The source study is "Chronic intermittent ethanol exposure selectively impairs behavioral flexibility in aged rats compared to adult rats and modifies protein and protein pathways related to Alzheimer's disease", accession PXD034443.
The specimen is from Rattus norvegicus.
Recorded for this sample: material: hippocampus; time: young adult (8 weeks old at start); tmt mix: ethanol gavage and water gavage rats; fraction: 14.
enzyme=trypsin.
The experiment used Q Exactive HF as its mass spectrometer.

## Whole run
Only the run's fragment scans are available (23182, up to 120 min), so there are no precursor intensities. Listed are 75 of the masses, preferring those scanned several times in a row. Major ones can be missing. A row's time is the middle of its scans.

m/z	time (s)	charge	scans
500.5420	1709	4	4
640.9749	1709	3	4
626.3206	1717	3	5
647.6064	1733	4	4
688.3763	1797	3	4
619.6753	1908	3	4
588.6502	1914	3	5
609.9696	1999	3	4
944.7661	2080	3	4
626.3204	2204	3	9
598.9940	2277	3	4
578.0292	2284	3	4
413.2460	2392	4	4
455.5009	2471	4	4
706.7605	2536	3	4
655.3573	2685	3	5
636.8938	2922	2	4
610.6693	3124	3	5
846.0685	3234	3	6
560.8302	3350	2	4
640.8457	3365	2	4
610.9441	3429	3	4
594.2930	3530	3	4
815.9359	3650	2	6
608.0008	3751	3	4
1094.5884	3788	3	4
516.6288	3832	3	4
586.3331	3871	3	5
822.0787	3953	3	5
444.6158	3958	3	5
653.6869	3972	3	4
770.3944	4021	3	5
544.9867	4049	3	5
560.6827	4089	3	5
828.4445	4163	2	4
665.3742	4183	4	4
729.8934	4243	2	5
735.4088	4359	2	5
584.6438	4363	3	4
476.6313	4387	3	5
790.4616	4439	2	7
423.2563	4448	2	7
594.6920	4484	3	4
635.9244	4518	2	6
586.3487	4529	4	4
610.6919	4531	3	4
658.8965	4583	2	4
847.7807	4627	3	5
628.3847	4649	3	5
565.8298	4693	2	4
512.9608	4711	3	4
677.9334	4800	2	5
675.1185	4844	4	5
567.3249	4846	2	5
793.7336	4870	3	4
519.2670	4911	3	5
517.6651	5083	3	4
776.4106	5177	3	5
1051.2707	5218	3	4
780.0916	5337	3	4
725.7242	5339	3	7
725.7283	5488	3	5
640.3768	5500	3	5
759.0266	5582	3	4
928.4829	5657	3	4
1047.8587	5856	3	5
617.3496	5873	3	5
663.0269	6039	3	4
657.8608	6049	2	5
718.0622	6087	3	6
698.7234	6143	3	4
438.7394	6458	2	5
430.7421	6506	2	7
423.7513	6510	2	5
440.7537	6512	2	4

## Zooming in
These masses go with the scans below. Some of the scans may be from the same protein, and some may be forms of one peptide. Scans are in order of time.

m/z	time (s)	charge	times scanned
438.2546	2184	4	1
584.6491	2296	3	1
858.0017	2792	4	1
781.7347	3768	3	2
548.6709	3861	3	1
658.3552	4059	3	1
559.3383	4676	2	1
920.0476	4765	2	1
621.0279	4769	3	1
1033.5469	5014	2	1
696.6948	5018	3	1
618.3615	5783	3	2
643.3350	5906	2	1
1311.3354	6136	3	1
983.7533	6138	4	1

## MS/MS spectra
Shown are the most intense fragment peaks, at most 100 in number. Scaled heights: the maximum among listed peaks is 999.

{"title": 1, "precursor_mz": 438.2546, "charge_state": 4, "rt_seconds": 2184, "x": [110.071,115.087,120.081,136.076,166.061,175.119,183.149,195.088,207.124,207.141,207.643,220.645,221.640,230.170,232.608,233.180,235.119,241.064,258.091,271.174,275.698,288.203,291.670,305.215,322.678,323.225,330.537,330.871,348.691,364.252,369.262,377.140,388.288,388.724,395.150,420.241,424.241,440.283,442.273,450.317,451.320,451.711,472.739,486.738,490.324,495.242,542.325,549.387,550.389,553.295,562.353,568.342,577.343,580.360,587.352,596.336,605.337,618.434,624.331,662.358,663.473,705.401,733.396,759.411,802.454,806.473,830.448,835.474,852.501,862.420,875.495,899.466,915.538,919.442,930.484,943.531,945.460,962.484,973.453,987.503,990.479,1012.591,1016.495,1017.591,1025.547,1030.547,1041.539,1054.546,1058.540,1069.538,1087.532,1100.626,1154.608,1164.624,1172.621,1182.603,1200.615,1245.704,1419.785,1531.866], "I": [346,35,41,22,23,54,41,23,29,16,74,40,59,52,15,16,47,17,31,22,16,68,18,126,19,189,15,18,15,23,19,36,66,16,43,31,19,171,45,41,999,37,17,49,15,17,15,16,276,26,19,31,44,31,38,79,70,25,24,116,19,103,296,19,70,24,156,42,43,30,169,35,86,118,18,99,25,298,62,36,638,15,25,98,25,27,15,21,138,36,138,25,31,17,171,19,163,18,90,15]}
First choice: [TMTpro]-C[Carbamidomethyl]PHYGAPLVK[TMTpro]
ID confidence: confident, 99%
Source protein: Apoptosis-inducing factor 3 (Aifm3, D3ZF03)
Annotated peaks: {"imm(H)": 110.07, "imm(Y)": 136.08, "y2(2+)": 275.70, "cleaved tag": 305.22, "y1": 451.32, "b6-H2O(2+)": 486.74, "y2": 550.39, "y3": 663.47, "b4": 862.42, "b5": 919.44, "a6": 962.48, "b6": 990.48, "b7": 1087.53, "a8": 1172.62, "b8-H2O": 1182.60, "b8": 1200.62}

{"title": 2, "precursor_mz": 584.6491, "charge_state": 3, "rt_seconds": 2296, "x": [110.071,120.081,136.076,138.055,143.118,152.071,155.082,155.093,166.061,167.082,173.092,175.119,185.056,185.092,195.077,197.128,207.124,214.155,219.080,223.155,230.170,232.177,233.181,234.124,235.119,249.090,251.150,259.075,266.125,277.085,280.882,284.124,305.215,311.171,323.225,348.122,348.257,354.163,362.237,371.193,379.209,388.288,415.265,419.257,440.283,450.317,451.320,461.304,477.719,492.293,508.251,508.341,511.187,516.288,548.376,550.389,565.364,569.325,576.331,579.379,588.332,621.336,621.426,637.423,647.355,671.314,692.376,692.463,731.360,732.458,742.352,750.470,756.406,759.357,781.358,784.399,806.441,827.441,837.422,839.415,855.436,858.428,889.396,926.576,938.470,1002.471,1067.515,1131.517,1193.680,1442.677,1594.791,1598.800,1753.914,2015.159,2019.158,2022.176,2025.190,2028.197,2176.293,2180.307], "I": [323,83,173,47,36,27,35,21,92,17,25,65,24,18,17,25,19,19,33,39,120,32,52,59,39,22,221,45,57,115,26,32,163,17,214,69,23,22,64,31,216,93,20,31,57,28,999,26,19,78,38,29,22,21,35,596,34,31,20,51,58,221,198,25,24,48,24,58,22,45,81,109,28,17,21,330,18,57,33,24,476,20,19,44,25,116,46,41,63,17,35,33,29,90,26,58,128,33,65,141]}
First choice: IHQIEYAM[Oxidation]EAVK[TMTpro]
ID confidence: confident, 99%
Source protein: Proteasome subunit alpha type-1 (Psma1, P18420)
Annotated peaks: {"imm(H)": 110.07, "imm(Y)": 136.08, "internal-AM[Oxidation]": 219.08, "a2": 223.16, "internal-M[Oxidation]E-CO": 249.09, "b2": 251.15, "internal-M[Oxidation]E-H2O": 259.08, "internal-HQ": 266.13, "internal-M[Oxidation]E": 277.09, "cleaved tag": 305.22, "b5(2+)": 311.17, "internal-AM[Oxidation]E": 348.12, "internal-QIE": 371.19, "b3": 379.21, "y1": 451.32, "b4": 492.29, "internal-HQIE": 508.25, "internal-EYAM[Oxidation]": 511.19, "y2": 550.39, "b5": 621.34, "y3": 621.43, "y4-H2O": 732.46, "y4": 750.47, "a6": 756.41, "b6": 784.40, "a7": 827.44, "b7-H2O": 837.42, "b7": 855.44, "b8-CH4SO": 938.47, "b8": 1002.47, "b9-CH4SO": 1067.52, "b9": 1131.52}

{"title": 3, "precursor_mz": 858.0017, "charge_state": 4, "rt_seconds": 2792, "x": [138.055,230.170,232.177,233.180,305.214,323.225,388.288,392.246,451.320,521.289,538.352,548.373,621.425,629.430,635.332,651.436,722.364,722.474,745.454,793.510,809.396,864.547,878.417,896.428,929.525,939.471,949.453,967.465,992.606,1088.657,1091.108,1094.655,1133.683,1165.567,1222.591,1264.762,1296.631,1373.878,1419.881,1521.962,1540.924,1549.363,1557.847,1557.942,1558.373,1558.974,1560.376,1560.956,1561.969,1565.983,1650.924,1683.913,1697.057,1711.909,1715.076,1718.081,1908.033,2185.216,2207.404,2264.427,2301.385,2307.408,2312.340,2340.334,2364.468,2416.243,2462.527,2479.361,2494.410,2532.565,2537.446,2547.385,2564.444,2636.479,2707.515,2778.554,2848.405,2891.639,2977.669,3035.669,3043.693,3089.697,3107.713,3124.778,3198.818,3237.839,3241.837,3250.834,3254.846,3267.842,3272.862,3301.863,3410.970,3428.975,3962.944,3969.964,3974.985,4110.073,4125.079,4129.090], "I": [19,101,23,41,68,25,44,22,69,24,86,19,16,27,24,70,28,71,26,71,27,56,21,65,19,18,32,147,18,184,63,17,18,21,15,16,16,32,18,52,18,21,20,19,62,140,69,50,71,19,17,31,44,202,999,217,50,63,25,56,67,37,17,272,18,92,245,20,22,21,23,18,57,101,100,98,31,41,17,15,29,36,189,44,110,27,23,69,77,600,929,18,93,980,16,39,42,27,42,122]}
First choice: [TMTpro]-SENSSSAPTGGK[TMTpro]PVK[TMTpro]PGAAAALSK[TMTpro]
ID confidence: confident, 99%
Source protein: Cytospin-A (Specc1l, Q2KN99)
Annotated peaks: {"cleaved tag": 305.21, "b1": 392.25, "y1": 451.32, "b2": 521.29, "y2": 538.35, "internal-K[TMTpro]PV": 629.43, "b3": 635.33, "y3": 651.44, "b4": 722.36, "y4": 722.47, "internal-PTGGK[TMTpro]": 745.45, "y5": 793.51, "b5": 809.40, "y6": 864.55, "b6-H2O": 878.42, "b6": 896.43, "a7": 939.47, "b7-H2O": 949.45, "b7": 967.47, "y8": 992.61, "b9": 1165.57, "b10": 1222.59, "y10": 1521.96, "a12": 1683.91, "b12": 1711.91, "y12": 1718.08, "b14": 1908.03, "y14": 2207.40, "y15": 2264.43, "a15": 2312.34, "b15": 2340.33, "y17": 2462.53, "b17": 2494.41, "b19": 2636.48, "b20": 2707.52, "b21": 2778.55, "b22": 2891.64, "precursor": 3428.98}

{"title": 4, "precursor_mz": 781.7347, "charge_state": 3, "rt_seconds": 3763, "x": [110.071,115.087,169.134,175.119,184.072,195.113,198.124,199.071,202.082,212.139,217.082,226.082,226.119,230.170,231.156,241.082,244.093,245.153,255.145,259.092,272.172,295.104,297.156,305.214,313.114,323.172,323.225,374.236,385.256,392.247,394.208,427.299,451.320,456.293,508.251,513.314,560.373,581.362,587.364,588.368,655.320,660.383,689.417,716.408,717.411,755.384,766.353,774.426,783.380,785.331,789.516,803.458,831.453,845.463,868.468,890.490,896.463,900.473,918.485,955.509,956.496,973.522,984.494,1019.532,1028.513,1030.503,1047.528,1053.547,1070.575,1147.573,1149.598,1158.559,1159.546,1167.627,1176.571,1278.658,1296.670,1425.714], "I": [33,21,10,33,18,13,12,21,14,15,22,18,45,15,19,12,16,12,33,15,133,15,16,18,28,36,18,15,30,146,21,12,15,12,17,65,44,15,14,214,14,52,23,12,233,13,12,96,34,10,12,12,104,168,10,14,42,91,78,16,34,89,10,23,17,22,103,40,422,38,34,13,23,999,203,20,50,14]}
First choice: [TMTpro]-SPVENSEEPPQANFGAIPR
ID confidence: confident, 99%
Source protein: Mitochondrial antiviral-signaling protein (Mavs, Q66HG9)
Annotated peaks: {"y1": 175.12, "internal-NS-H2O": 184.07, "internal-PP": 195.11, "internal-PQ-CO": 198.12, "internal-SE-H2O": 199.07, "internal-NS": 202.08, "internal-SE": 217.08, "internal-EN-H2O": 226.08, "internal-PQ": 226.12, "internal-EE-H2O": 241.08, "internal-EN": 244.09, "y2-NH3": 255.15, "internal-EE": 259.09, "y2": 272.17, "internal-PQA": 297.16, "cleaved tag": 305.21, "internal-PPQ": 323.17, "y3": 385.26, "b1": 392.25, "internal-PPQA": 394.21, "y4": 456.29, "internal-PPQAN": 508.25, "y5": 513.31, "a3": 560.37, "b3": 588.37, "internal-PPQANF": 655.32, "y6": 660.38, "a4": 689.42, "b4": 717.41, "y7": 774.43, "a5": 803.46, "b5": 831.45, "y8": 845.46, "a6": 890.49, "b6-H2O": 900.47, "b6": 918.49, "y9-NH3": 956.50, "y9": 973.52, "a7": 1019.53, "b7-NH3": 1030.50, "b7": 1047.53, "y10-NH3": 1053.55, "y10": 1070.58, "b8-H2O": 1158.56, "b8-NH3": 1159.55, "y11": 1167.63, "b8": 1176.57, "y12-H2O": 1278.66, "y12": 1296.67, "y13": 1425.71}

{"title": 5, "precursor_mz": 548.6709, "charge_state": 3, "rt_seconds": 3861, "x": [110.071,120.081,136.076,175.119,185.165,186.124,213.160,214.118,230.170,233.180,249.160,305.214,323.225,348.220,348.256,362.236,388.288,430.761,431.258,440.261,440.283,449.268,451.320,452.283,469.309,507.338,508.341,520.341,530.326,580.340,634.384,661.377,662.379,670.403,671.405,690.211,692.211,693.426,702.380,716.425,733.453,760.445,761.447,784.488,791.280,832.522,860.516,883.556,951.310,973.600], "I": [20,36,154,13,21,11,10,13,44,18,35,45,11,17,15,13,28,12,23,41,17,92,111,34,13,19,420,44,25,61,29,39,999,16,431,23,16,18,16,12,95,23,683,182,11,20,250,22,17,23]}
First choice: [TMTpro]-GSVNVVIYGK[TMTpro]
ID confidence: confident, 99%
Source protein: Rap guanine nucleotide exchange factor 4 (Rapgef4, D3KR63)
Annotated peaks: {"imm(Y)": 136.08, "internal-VI-CO": 185.17, "internal-VN-CO": 186.12, "internal-VI": 213.16, "internal-VN": 214.12, "cleaved tag": 305.21, "b1": 362.24, "b2-H2O": 431.26, "b2": 449.27, "y1": 451.32, "y2": 508.34, "a3": 520.34, "b3-H2O": 530.33, "a4": 634.38, "b4": 662.38, "y3": 671.41, "a5": 733.45, "b5": 761.45, "y4": 784.49, "a6": 832.52, "b6": 860.52, "y5": 883.56, "b7": 973.60}

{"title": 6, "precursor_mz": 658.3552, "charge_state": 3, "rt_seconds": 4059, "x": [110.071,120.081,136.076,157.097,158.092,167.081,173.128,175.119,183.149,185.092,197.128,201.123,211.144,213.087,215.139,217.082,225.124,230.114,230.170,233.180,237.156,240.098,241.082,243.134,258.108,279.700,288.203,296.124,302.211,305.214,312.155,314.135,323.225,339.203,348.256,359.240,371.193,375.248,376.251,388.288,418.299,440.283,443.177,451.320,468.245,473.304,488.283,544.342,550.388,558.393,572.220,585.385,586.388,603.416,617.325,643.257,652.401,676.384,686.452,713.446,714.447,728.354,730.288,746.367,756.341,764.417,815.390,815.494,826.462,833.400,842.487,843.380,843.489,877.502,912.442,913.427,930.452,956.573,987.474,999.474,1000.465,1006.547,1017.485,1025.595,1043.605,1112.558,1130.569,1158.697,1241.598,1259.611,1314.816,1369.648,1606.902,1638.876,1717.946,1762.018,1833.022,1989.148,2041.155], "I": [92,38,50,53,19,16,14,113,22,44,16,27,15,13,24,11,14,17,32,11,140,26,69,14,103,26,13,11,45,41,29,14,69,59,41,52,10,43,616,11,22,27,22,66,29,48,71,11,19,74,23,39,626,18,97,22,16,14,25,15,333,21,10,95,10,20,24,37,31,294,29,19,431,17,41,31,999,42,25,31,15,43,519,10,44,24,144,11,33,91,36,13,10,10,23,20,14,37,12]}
First choice: [TMTpro]-APLQELSPSEEEALR
ID confidence: confident, 99%
Source protein: 4-hydroxy-2-oxoglutarate aldolase, mitochondrial (Hoga1, A6JHA2)
Annotated peaks: {"internal-SP-CO": 157.10, "y1-NH3": 158.09, "internal-SP-H2O": 167.08, "internal-LS-CO": 173.13, "y1": 175.12, "internal-PL-CO": 183.15, "internal-SP": 185.09, "internal-LS": 201.12, "internal-PL": 211.14, "internal-EL-CO": 215.14, "internal-SE": 217.08, "internal-EL-H2O": 225.12, "internal-QE-CO": 230.11, "internal-QE-H2O": 240.10, "internal-EL": 243.13, "internal-QE": 258.11, "y2": 288.20, "internal-PSE-H2O": 296.12, "cleaved tag": 305.21, "internal-PSE": 314.14, "internal-PLQ": 339.20, "a1": 348.26, "y3": 359.24, "internal-LQE": 371.19, "b1": 376.25, "internal-PSEE": 443.18, "internal-PLQE": 468.25, "b2": 473.30, "y4": 488.28, "a3": 558.39, "internal-PSEEE": 572.22, "b3": 586.39, "y5": 617.33, "internal-PSEEEA": 643.26, "a4": 686.45, "b4": 714.45, "y6-H2O": 728.35, "y6": 746.37, "y7-H2O": 815.39, "a5": 815.49, "b5-NH3": 826.46, "y7": 833.40, "b5": 843.49, "y8-H2O": 912.44, "y8-NH3": 913.43, "y8": 930.45, "b6": 956.57, "y9-H2O": 999.47, "y9-NH3": 1000.47, "y9": 1017.49, "b7-H2O": 1025.60, "b7": 1043.61, "y10-H2O": 1112.56, "y10": 1130.57, "y11-H2O": 1241.60, "y11": 1259.61, "y12-H2O": 1369.65}

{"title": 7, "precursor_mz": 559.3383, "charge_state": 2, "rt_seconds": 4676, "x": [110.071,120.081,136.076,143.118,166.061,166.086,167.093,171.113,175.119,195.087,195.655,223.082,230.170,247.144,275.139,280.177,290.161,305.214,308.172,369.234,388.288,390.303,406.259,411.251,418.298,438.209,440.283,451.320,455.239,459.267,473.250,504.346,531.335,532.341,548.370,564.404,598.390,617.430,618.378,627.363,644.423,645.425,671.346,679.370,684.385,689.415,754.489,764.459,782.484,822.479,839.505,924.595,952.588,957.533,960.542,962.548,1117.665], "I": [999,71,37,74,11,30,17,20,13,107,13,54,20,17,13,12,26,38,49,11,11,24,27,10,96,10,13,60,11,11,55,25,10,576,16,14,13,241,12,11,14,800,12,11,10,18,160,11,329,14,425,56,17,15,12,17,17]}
First choice: [TMTpro]-INIHGIF
ID confidence: fairly confident, 95%
Source protein: Heat shock 70 kDa protein 4L (Hspa4l, F7F2F3)
Annotated peaks: {"imm(H)": 110.07, "imm(F)": 120.08, "internal-GI-CO": 143.12, "y1": 166.09, "internal-HG-CO": 167.09, "internal-GI": 171.11, "internal-HG": 195.09, "cleaved tag": 305.21, "internal-IHG": 308.17, "a1": 390.30, "b5-H2O(2+)": 411.25, "b1": 418.30, "y4-H2O": 455.24, "y4": 473.25, "a2": 504.35, "b2": 532.34, "a3": 617.43, "b3": 645.43, "a4": 754.49, "b4": 782.48, "b5-NH3": 822.48, "b5": 839.51, "a6": 924.60, "b6": 952.59, "precursor": 1117.67}

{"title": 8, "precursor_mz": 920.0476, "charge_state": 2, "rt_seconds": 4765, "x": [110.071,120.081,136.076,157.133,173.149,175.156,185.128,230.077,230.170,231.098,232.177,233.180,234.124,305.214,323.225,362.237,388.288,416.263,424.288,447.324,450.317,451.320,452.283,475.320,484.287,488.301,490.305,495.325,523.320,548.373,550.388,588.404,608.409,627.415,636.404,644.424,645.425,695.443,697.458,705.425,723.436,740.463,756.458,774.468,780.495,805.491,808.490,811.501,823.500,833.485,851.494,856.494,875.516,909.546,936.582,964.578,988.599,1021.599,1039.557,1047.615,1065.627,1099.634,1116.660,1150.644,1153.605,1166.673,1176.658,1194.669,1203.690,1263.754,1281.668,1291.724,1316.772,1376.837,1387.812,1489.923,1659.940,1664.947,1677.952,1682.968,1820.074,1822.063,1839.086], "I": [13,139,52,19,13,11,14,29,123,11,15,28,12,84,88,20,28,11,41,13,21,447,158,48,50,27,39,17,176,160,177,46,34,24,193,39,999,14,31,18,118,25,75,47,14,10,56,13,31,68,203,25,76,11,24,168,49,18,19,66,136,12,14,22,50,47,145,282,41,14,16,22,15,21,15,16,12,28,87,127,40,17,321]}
First choice: [TMTpro]-FALSQLTEPPK[TMTpro]
ID confidence: confident, 99%
Source protein: Glutamate receptor 1 (Gria1, P19490)
Annotated peaks: {"imm(F)": 120.08, "internal-AL-CO": 157.13, "internal-AL": 185.13, "internal-TE": 231.10, "cleaved tag": 305.21, "a1": 424.29, "y1": 451.32, "b1": 452.28, "a2": 495.33, "b2": 523.32, "y2": 548.37, "a3": 608.41, "y3-H2O": 627.42, "b3": 636.40, "y3": 645.43, "a4": 695.44, "b4-H2O": 705.43, "b4": 723.44, "y4-H2O": 756.46, "y4": 774.47, "a5": 823.50, "b5-H2O": 833.49, "b5": 851.49, "y5": 875.52, "a6": 936.58, "b6": 964.58, "y6": 988.60, "b7-H2O": 1047.62, "b7": 1065.63, "y7-NH3": 1099.63, "y7": 1116.66, "a8": 1166.67, "b8-H2O": 1176.66, "b8": 1194.67, "y8": 1203.69, "b9": 1291.72, "y9": 1316.77, "y10": 1387.81, "precursor": 1839.09}

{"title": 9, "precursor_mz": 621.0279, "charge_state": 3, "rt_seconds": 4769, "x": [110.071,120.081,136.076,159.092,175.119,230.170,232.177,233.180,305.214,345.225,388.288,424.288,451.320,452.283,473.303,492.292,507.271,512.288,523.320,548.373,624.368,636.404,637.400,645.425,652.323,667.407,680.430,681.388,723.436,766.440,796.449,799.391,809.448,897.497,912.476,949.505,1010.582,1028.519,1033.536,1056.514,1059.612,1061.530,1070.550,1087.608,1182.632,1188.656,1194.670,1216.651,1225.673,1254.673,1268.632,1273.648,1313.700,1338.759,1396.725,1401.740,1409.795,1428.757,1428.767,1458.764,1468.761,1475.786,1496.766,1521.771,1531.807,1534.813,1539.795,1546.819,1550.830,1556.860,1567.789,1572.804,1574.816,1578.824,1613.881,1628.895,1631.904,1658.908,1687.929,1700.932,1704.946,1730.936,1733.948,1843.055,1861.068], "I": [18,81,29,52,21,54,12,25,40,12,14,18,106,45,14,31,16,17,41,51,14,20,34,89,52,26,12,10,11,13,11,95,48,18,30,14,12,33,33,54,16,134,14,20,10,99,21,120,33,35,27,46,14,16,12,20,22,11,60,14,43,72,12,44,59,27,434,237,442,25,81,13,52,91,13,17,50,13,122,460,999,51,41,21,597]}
First choice: [TMTpro]-FALSQLTEPPK[TMTpro] with a sodium ion in place of a proton (+21.982 Da); the site is not settled
ID confidence: tentative, 40%
Close rivals: anything else, tentative, 60%
Source protein: Glutamate receptor 1 (Gria1, P19490), if the peptide is right
Annotated peaks: {"imm(F)": 120.08, "cleaved tag": 305.21, "a1": 424.29, "y1": 451.32, "b1": 452.28, "b2": 523.32, "y2": 548.37, "b3": 636.40, "y3": 645.43, "b4": 723.44, "y4": 796.45, "y5": 897.50, "y6": 1010.58, "a8": 1188.66, "b8": 1216.65, "y8": 1225.67, "b9": 1313.70, "y9": 1338.76, "y10": 1409.80, "precursor": 1861.07}

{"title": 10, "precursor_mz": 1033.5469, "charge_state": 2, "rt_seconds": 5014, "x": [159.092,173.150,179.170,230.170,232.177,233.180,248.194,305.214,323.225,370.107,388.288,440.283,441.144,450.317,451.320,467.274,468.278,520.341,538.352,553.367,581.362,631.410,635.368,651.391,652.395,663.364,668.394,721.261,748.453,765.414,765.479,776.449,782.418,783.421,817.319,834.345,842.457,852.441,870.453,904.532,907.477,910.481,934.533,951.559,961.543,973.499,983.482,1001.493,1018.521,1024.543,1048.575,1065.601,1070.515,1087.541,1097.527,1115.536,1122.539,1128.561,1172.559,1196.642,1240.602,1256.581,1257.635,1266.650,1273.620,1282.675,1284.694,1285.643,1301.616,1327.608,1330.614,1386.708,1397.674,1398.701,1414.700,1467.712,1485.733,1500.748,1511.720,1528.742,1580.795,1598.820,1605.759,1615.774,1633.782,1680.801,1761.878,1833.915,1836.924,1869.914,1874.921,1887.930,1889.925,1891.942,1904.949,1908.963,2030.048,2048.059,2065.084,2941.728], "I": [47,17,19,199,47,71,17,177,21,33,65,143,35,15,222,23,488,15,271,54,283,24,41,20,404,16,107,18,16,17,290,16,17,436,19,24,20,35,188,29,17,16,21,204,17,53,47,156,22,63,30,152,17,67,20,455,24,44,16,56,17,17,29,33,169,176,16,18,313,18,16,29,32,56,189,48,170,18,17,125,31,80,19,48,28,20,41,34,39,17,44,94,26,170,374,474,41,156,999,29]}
First choice: [TMTpro]-YISDSMNWLNSK[TMTpro]
ID confidence: confident, 99%
Source protein: Heat shock 70 kDa protein 4L (Hspa4l, F7F2F3)
Annotated peaks: {"imm(W)": 159.09, "cleaved tag": 305.21, "a1": 440.28, "y1": 451.32, "b1": 468.28, "y2-H2O": 520.34, "y2": 538.35, "a2": 553.37, "b2": 581.36, "y3-NH3": 635.37, "y3": 652.40, "b3": 668.39, "y4-NH3": 748.45, "b4-H2O": 765.41, "y4": 765.48, "b4": 783.42, "a5": 842.46, "b5-H2O": 852.44, "b5": 870.45, "y5-NH3": 934.53, "y5": 951.56, "a6": 973.50, "b6-H2O": 983.48, "b6": 1001.49, "precursor-H2O(2+)": 1024.54, "y6-NH3": 1048.58, "y6": 1065.60, "a7": 1087.54, "b7-H2O": 1097.53, "b7": 1115.54, "y7": 1196.64, "y8-NH3": 1266.65, "a8": 1273.62, "b8": 1301.62, "a9": 1386.71, "b9-NH3": 1397.67, "y9": 1398.70, "b9": 1414.70, "y10-H2O": 1467.71, "y10": 1485.73, "a10": 1500.75, "b10-NH3": 1511.72, "b10": 1528.74, "y11-H2O": 1580.80, "y11": 1598.82, "b11": 1615.77}

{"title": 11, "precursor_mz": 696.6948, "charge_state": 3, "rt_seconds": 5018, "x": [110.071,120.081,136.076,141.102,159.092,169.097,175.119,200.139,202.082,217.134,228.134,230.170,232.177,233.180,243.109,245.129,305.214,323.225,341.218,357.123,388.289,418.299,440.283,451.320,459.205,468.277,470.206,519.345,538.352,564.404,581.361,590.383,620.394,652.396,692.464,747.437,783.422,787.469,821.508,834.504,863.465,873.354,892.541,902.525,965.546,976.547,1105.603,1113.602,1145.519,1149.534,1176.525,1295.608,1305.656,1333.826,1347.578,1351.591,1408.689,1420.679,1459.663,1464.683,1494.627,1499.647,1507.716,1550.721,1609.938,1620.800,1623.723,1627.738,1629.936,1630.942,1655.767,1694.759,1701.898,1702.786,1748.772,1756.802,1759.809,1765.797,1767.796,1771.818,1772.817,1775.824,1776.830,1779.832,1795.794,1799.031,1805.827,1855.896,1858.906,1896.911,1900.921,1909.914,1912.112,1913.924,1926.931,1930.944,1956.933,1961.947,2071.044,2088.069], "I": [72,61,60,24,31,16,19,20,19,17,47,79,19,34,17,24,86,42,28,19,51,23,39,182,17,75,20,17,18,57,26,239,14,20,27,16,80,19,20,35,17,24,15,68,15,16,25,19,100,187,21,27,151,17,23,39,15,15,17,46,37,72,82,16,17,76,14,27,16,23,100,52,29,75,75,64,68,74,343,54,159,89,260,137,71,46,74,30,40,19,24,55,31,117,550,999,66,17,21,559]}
First choice: none found

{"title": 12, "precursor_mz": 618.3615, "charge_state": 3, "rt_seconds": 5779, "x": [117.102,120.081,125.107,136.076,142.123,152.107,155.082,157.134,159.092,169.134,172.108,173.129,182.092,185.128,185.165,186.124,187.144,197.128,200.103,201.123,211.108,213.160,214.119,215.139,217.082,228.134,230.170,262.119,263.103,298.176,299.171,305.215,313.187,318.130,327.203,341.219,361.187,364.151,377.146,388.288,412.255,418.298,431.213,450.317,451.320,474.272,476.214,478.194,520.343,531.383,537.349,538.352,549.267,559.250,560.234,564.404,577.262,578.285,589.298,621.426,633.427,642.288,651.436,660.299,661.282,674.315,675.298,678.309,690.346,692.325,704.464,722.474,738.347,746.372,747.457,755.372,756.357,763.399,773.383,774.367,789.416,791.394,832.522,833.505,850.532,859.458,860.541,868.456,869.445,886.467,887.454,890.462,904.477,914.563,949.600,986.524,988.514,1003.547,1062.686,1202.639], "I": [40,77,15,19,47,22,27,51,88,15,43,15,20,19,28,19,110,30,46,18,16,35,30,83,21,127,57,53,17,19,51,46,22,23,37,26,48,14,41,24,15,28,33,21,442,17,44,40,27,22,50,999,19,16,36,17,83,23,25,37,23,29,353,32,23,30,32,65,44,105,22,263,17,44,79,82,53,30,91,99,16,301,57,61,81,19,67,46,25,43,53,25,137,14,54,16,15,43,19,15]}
First choice: LTTDFNVIVQALSK[TMTpro]
ID confidence: confident, 99%
Source protein: Lupus La protein homolog (Ssb, P38656)
Annotated peaks: {"imm(F)": 120.08, "internal-AL-CO": 157.13, "internal-QA-CO": 172.11, "internal-LS-CO": 173.13, "internal-AL": 185.13, "internal-VI-CO": 185.17, "internal-NV-CO": 186.12, "a2": 187.14, "b2-H2O": 197.13, "internal-QA": 200.10, "internal-LS": 201.12, "internal-VI": 213.16, "internal-NV": 214.12, "b2": 215.14, "internal-TD": 217.08, "internal-VQ": 228.13, "internal-FN": 262.12, "internal-DF": 263.10, "b3-H2O": 298.18, "internal-VQA": 299.17, "cleaved tag": 305.22, "internal-QAL": 313.19, "internal-TTD": 318.13, "internal-NVI": 327.20, "internal-IVQ": 341.22, "internal-FNV": 361.19, "internal-TDF": 364.15, "internal-DFN": 377.15, "internal-IVQA": 412.26, "b4": 431.21, "y1": 451.32, "internal-FNVI": 474.27, "internal-DFNV": 476.21, "internal-TDFN": 478.19, "y2-H2O": 520.34, "y2": 538.35, "b5": 578.29, "y3-H2O": 633.43, "y3": 651.44, "b6-H2O": 674.32, "b6-NH3": 675.30, "b6": 692.33, "y4-H2O": 704.46, "y4": 722.47, "a7": 763.40, "b7-H2O": 773.38, "b7-NH3": 774.37, "b7": 791.39, "y5-H2O": 832.52, "y5-NH3": 833.51, "y5": 850.53, "b8-H2O": 886.47, "b8-NH3": 887.45, "b8": 904.48, "y6": 949.60, "b9-NH3": 986.52, "b9": 1003.55, "y7": 1062.69, "b11": 1202.64}

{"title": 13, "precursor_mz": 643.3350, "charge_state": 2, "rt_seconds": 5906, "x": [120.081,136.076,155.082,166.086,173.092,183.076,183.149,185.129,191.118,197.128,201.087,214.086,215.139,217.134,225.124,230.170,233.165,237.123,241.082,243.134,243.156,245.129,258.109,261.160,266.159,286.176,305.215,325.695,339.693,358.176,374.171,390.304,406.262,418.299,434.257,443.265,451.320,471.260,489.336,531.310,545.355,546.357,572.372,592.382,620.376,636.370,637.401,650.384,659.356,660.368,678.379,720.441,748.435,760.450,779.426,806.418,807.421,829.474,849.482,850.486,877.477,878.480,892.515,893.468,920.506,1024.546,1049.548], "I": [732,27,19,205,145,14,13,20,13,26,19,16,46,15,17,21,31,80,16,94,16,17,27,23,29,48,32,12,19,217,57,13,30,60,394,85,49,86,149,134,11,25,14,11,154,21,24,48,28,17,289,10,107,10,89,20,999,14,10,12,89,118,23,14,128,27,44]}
First choice: [TMTpro]-EPFELEAF
ID confidence: confident, 99%
Source protein: Heat shock 70 kDa protein 4L (Hspa4l, F7F2F3)
Annotated peaks: {"imm(F)": 120.08, "y1": 166.09, "internal-EA-CO": 173.09, "internal-EA-H2O": 183.08, "internal-EA": 201.09, "internal-EL-CO": 215.14, "internal-PF-CO": 217.13, "internal-EL-H2O": 225.12, "y2": 237.12, "internal-EL": 243.13, "internal-PF": 245.13, "cleaved tag": 305.22, "internal-PFE": 374.17, "a1": 406.26, "b1": 434.26, "b2": 531.31, "a3": 650.38, "b3-H2O": 660.37, "b3": 678.38, "a4": 779.43, "b4": 807.42, "a5": 892.52, "b5": 920.51, "b6": 1049.55}

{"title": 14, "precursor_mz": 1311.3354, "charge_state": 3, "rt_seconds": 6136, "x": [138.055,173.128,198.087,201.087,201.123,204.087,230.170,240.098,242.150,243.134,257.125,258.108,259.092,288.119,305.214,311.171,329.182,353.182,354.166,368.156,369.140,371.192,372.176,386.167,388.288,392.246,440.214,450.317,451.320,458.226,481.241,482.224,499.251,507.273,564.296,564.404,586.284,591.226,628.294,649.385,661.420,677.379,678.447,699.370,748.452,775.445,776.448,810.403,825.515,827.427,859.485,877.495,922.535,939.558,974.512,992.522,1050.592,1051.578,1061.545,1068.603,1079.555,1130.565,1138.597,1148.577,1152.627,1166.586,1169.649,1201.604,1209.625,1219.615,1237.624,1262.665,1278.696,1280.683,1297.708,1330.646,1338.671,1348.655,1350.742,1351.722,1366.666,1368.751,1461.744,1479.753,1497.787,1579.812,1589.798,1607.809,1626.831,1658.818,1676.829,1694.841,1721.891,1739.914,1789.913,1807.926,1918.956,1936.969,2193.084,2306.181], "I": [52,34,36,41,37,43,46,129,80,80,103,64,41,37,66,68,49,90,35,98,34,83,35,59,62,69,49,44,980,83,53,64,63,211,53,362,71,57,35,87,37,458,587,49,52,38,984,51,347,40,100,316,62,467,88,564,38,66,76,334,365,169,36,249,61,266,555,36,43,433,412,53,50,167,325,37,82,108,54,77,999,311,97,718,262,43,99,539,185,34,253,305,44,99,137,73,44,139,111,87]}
First choice: [TMTpro]-SDGLVTDSSAELQSLEQQLEEAQTENFNIK[TMTpro]
ID confidence: confident, 99%
Source protein: Early endosome antigen 1 (Eea1, A0A8I6AIN6)
Annotated peaks: {"internal-VT-CO": 173.13, "internal-AE": 201.09, "internal-VT": 201.12, "internal-EQ-H2O": 240.10, "internal-LQ": 242.15, "internal-EL": 243.13, "internal-QQ": 257.13, "internal-EQ": 258.11, "internal-EE": 259.09, "internal-SAE": 288.12, "cleaved tag": 305.21, "internal-LQS-H2O": 311.17, "internal-LQS": 329.18, "internal-ELQ-H2O": 353.18, "internal-LEE-H2O": 354.17, "internal-EQQ-H2O": 368.16, "internal-ELQ": 371.19, "internal-LEE": 372.18, "internal-EQQ": 386.17, "b1": 392.25, "y1": 451.32, "internal-ELQS": 458.23, "internal-LEQQ": 499.25, "b2": 507.27, "b3": 564.30, "y2": 564.40, "a4": 649.39, "y3-NH3": 661.42, "b4": 677.38, "y3": 678.45, "a5": 748.45, "b5": 776.45, "y4": 825.52, "b6-H2O": 859.49, "b6": 877.50, "y5-NH3": 922.54, "y5": 939.56, "b7-H2O": 974.51, "b7": 992.52, "y6-H2O": 1050.59, "y6-NH3": 1051.58, "b8-H2O": 1061.55, "y6": 1068.60, "b8": 1079.56, "a9": 1138.60, "b9-H2O": 1148.58, "y7-NH3": 1152.63, "b9": 1166.59, "y7": 1169.65, "a10": 1209.63, "b10-H2O": 1219.62, "b10": 1237.62, "y8-NH3": 1280.68, "y8": 1297.71, "a11": 1338.67, "b11-H2O": 1348.66, "y9-H2O": 1350.74, "y9-NH3": 1351.72, "b11": 1366.67, "y9": 1368.75, "b12-H2O": 1461.74, "b12": 1479.75, "y10": 1497.79, "a13": 1579.81, "b13-H2O": 1589.80, "b13": 1607.81, "y11": 1626.83, "b14-H2O": 1676.83, "b14": 1694.84, "y12-H2O": 1721.89, "y12": 1739.91, "b15-H2O": 1789.91, "b15": 1807.93, "b16-H2O": 1918.96, "b16": 1936.97, "b18": 2193.08, "b19": 2306.18}

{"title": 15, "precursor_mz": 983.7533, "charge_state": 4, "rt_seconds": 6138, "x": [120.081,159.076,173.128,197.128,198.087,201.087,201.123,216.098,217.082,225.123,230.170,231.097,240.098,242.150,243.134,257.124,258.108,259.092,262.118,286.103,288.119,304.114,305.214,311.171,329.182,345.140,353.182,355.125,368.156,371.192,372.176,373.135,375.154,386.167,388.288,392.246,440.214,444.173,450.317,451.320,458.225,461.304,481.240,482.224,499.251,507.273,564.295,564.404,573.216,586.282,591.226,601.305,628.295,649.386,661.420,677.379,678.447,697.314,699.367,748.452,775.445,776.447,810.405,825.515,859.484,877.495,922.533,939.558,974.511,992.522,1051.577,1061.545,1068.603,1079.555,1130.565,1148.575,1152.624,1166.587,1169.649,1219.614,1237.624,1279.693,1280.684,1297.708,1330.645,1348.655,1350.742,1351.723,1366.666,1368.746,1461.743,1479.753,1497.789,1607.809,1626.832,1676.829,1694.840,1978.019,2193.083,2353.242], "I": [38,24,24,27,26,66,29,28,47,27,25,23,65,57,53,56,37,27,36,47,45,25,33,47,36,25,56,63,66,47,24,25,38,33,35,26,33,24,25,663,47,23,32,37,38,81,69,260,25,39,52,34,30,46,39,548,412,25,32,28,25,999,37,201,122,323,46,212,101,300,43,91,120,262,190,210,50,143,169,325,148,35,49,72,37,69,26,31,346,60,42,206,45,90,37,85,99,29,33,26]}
The same neutral mass as scan 14, in a different charge state and at about the same time. The peaks in common include scan 14's y4, y5, y6, y7, y8, y9, y10 and y11.
First choice: [TMTpro]-SDGLVTDSSAELQSLEQQLEEAQTENFNIK[TMTpro]
ID confidence: confident, 99%
Source protein: Early endosome antigen 1 (Eea1, A0A8I6AIN6)
Annotated peaks: {"imm(F)": 120.08, "internal-SA": 159.08, "internal-VT-CO": 173.13, "internal-QS-H2O": 198.09, "internal-AE": 201.09, "internal-VT": 201.12, "internal-QS": 216.10, "internal-TD": 217.08, "internal-EL-H2O": 225.12, "internal-TE": 231.10, "internal-EQ-H2O": 240.10, "internal-LQ": 242.15, "internal-EL": 243.13, "internal-QQ": 257.12, "internal-EQ": 258.11, "internal-EE": 259.09, "internal-NF": 262.12, "internal-TDS-H2O": 286.10, "internal-SAE": 288.12, "internal-TDS": 304.11, "cleaved tag": 305.21, "internal-LQS-H2O": 311.17, "internal-LQS": 329.18, "internal-TEN": 345.14, "internal-ELQ-H2O": 353.18, "internal-EQQ-H2O": 368.16, "internal-ELQ": 371.19, "internal-LEE": 372.18, "internal-EQQ": 386.17, "b1": 392.25, "y1": 451.32, "internal-ELQS": 458.23, "internal-LEQQ": 499.25, "b2": 507.27, "b3": 564.30, "y2": 564.40, "a4": 649.39, "y3-NH3": 661.42, "b4": 677.38, "y3": 678.45, "a5": 748.45, "b5": 776.45, "y4": 825.52, "b6-H2O": 859.48, "b6": 877.50, "y5-NH3": 922.53, "y5": 939.56, "b7-H2O": 974.51, "b7": 992.52, "y6-NH3": 1051.58, "b8-H2O": 1061.55, "y6": 1068.60, "b8": 1079.56, "b9-H2O": 1148.58, "y7-NH3": 1152.62, "b9": 1166.59, "y7": 1169.65, "b10-H2O": 1219.61, "b10": 1237.62, "y8-H2O": 1279.69, "y8-NH3": 1280.68, "y8": 1297.71, "b11-H2O": 1348.66, "y9-H2O": 1350.74, "y9-NH3": 1351.72, "b11": 1366.67, "y9": 1368.75, "b12-H2O": 1461.74, "b12": 1479.75, "y10": 1497.79, "b13": 1607.81, "y11": 1626.83, "b14-H2O": 1676.83, "b14": 1694.84, "y14-H2O": 1978.02, "b18": 2193.08}

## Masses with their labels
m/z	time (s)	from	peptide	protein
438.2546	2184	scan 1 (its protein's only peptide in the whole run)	[TMTpro]-C[Carbamidomethyl]PHYGAPLVK[TMTpro]	Aifm3 (rests on one peptide)
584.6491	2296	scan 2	IHQIEYAM[Oxidation]EAVK[TMTpro]	Psma1
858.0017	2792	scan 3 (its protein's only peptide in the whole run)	[TMTpro]-SENSSSAPTGGK[TMTpro]PVK[TMTpro]PGAAAALSK[TMTpro]	Specc1l (rests on one peptide)
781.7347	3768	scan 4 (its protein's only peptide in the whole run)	[TMTpro]-SPVENSEEPPQANFGAIPR	Mavs (rests on one peptide)
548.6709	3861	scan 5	[TMTpro]-GSVNVVIYGK[TMTpro]	Rapgef4
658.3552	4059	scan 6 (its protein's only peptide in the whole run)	[TMTpro]-APLQELSPSEEEALR	Hoga1 (rests on one peptide)
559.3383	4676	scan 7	[TMTpro]-INIHGIF	Hspa4l
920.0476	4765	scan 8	[TMTpro]-FALSQLTEPPK[TMTpro]	Gria1
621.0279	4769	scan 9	[TMTpro]-FALSQLTEPPK[TMTpro], carrying a sodium ion in place of a proton (+21.982 Da) at an undetermined site (only a guess)	Gria1, if the peptide is right
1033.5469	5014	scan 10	[TMTpro]-YISDSMNWLNSK[TMTpro]	Hspa4l
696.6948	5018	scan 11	no label	-
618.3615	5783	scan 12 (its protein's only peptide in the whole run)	LTTDFNVIVQALSK[TMTpro]	Ssb (rests on one peptide)
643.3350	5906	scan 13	[TMTpro]-EPFELEAF	Hspa4l
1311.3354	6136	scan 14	[TMTpro]-SDGLVTDSSAELQSLEQQLEEAQTENFNIK[TMTpro]	Eea1
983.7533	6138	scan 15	[TMTpro]-SDGLVTDSSAELQSLEQQLEEAQTENFNIK[TMTpro]	Eea1

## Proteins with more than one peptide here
- Scans 7, 10 and 13: 3 peptides of Heat shock 70 kDa protein 4L (Hspa4l, F7F2F3). These scans cover residues 617-624, 663-669 and 919-930 of its 1017 residues.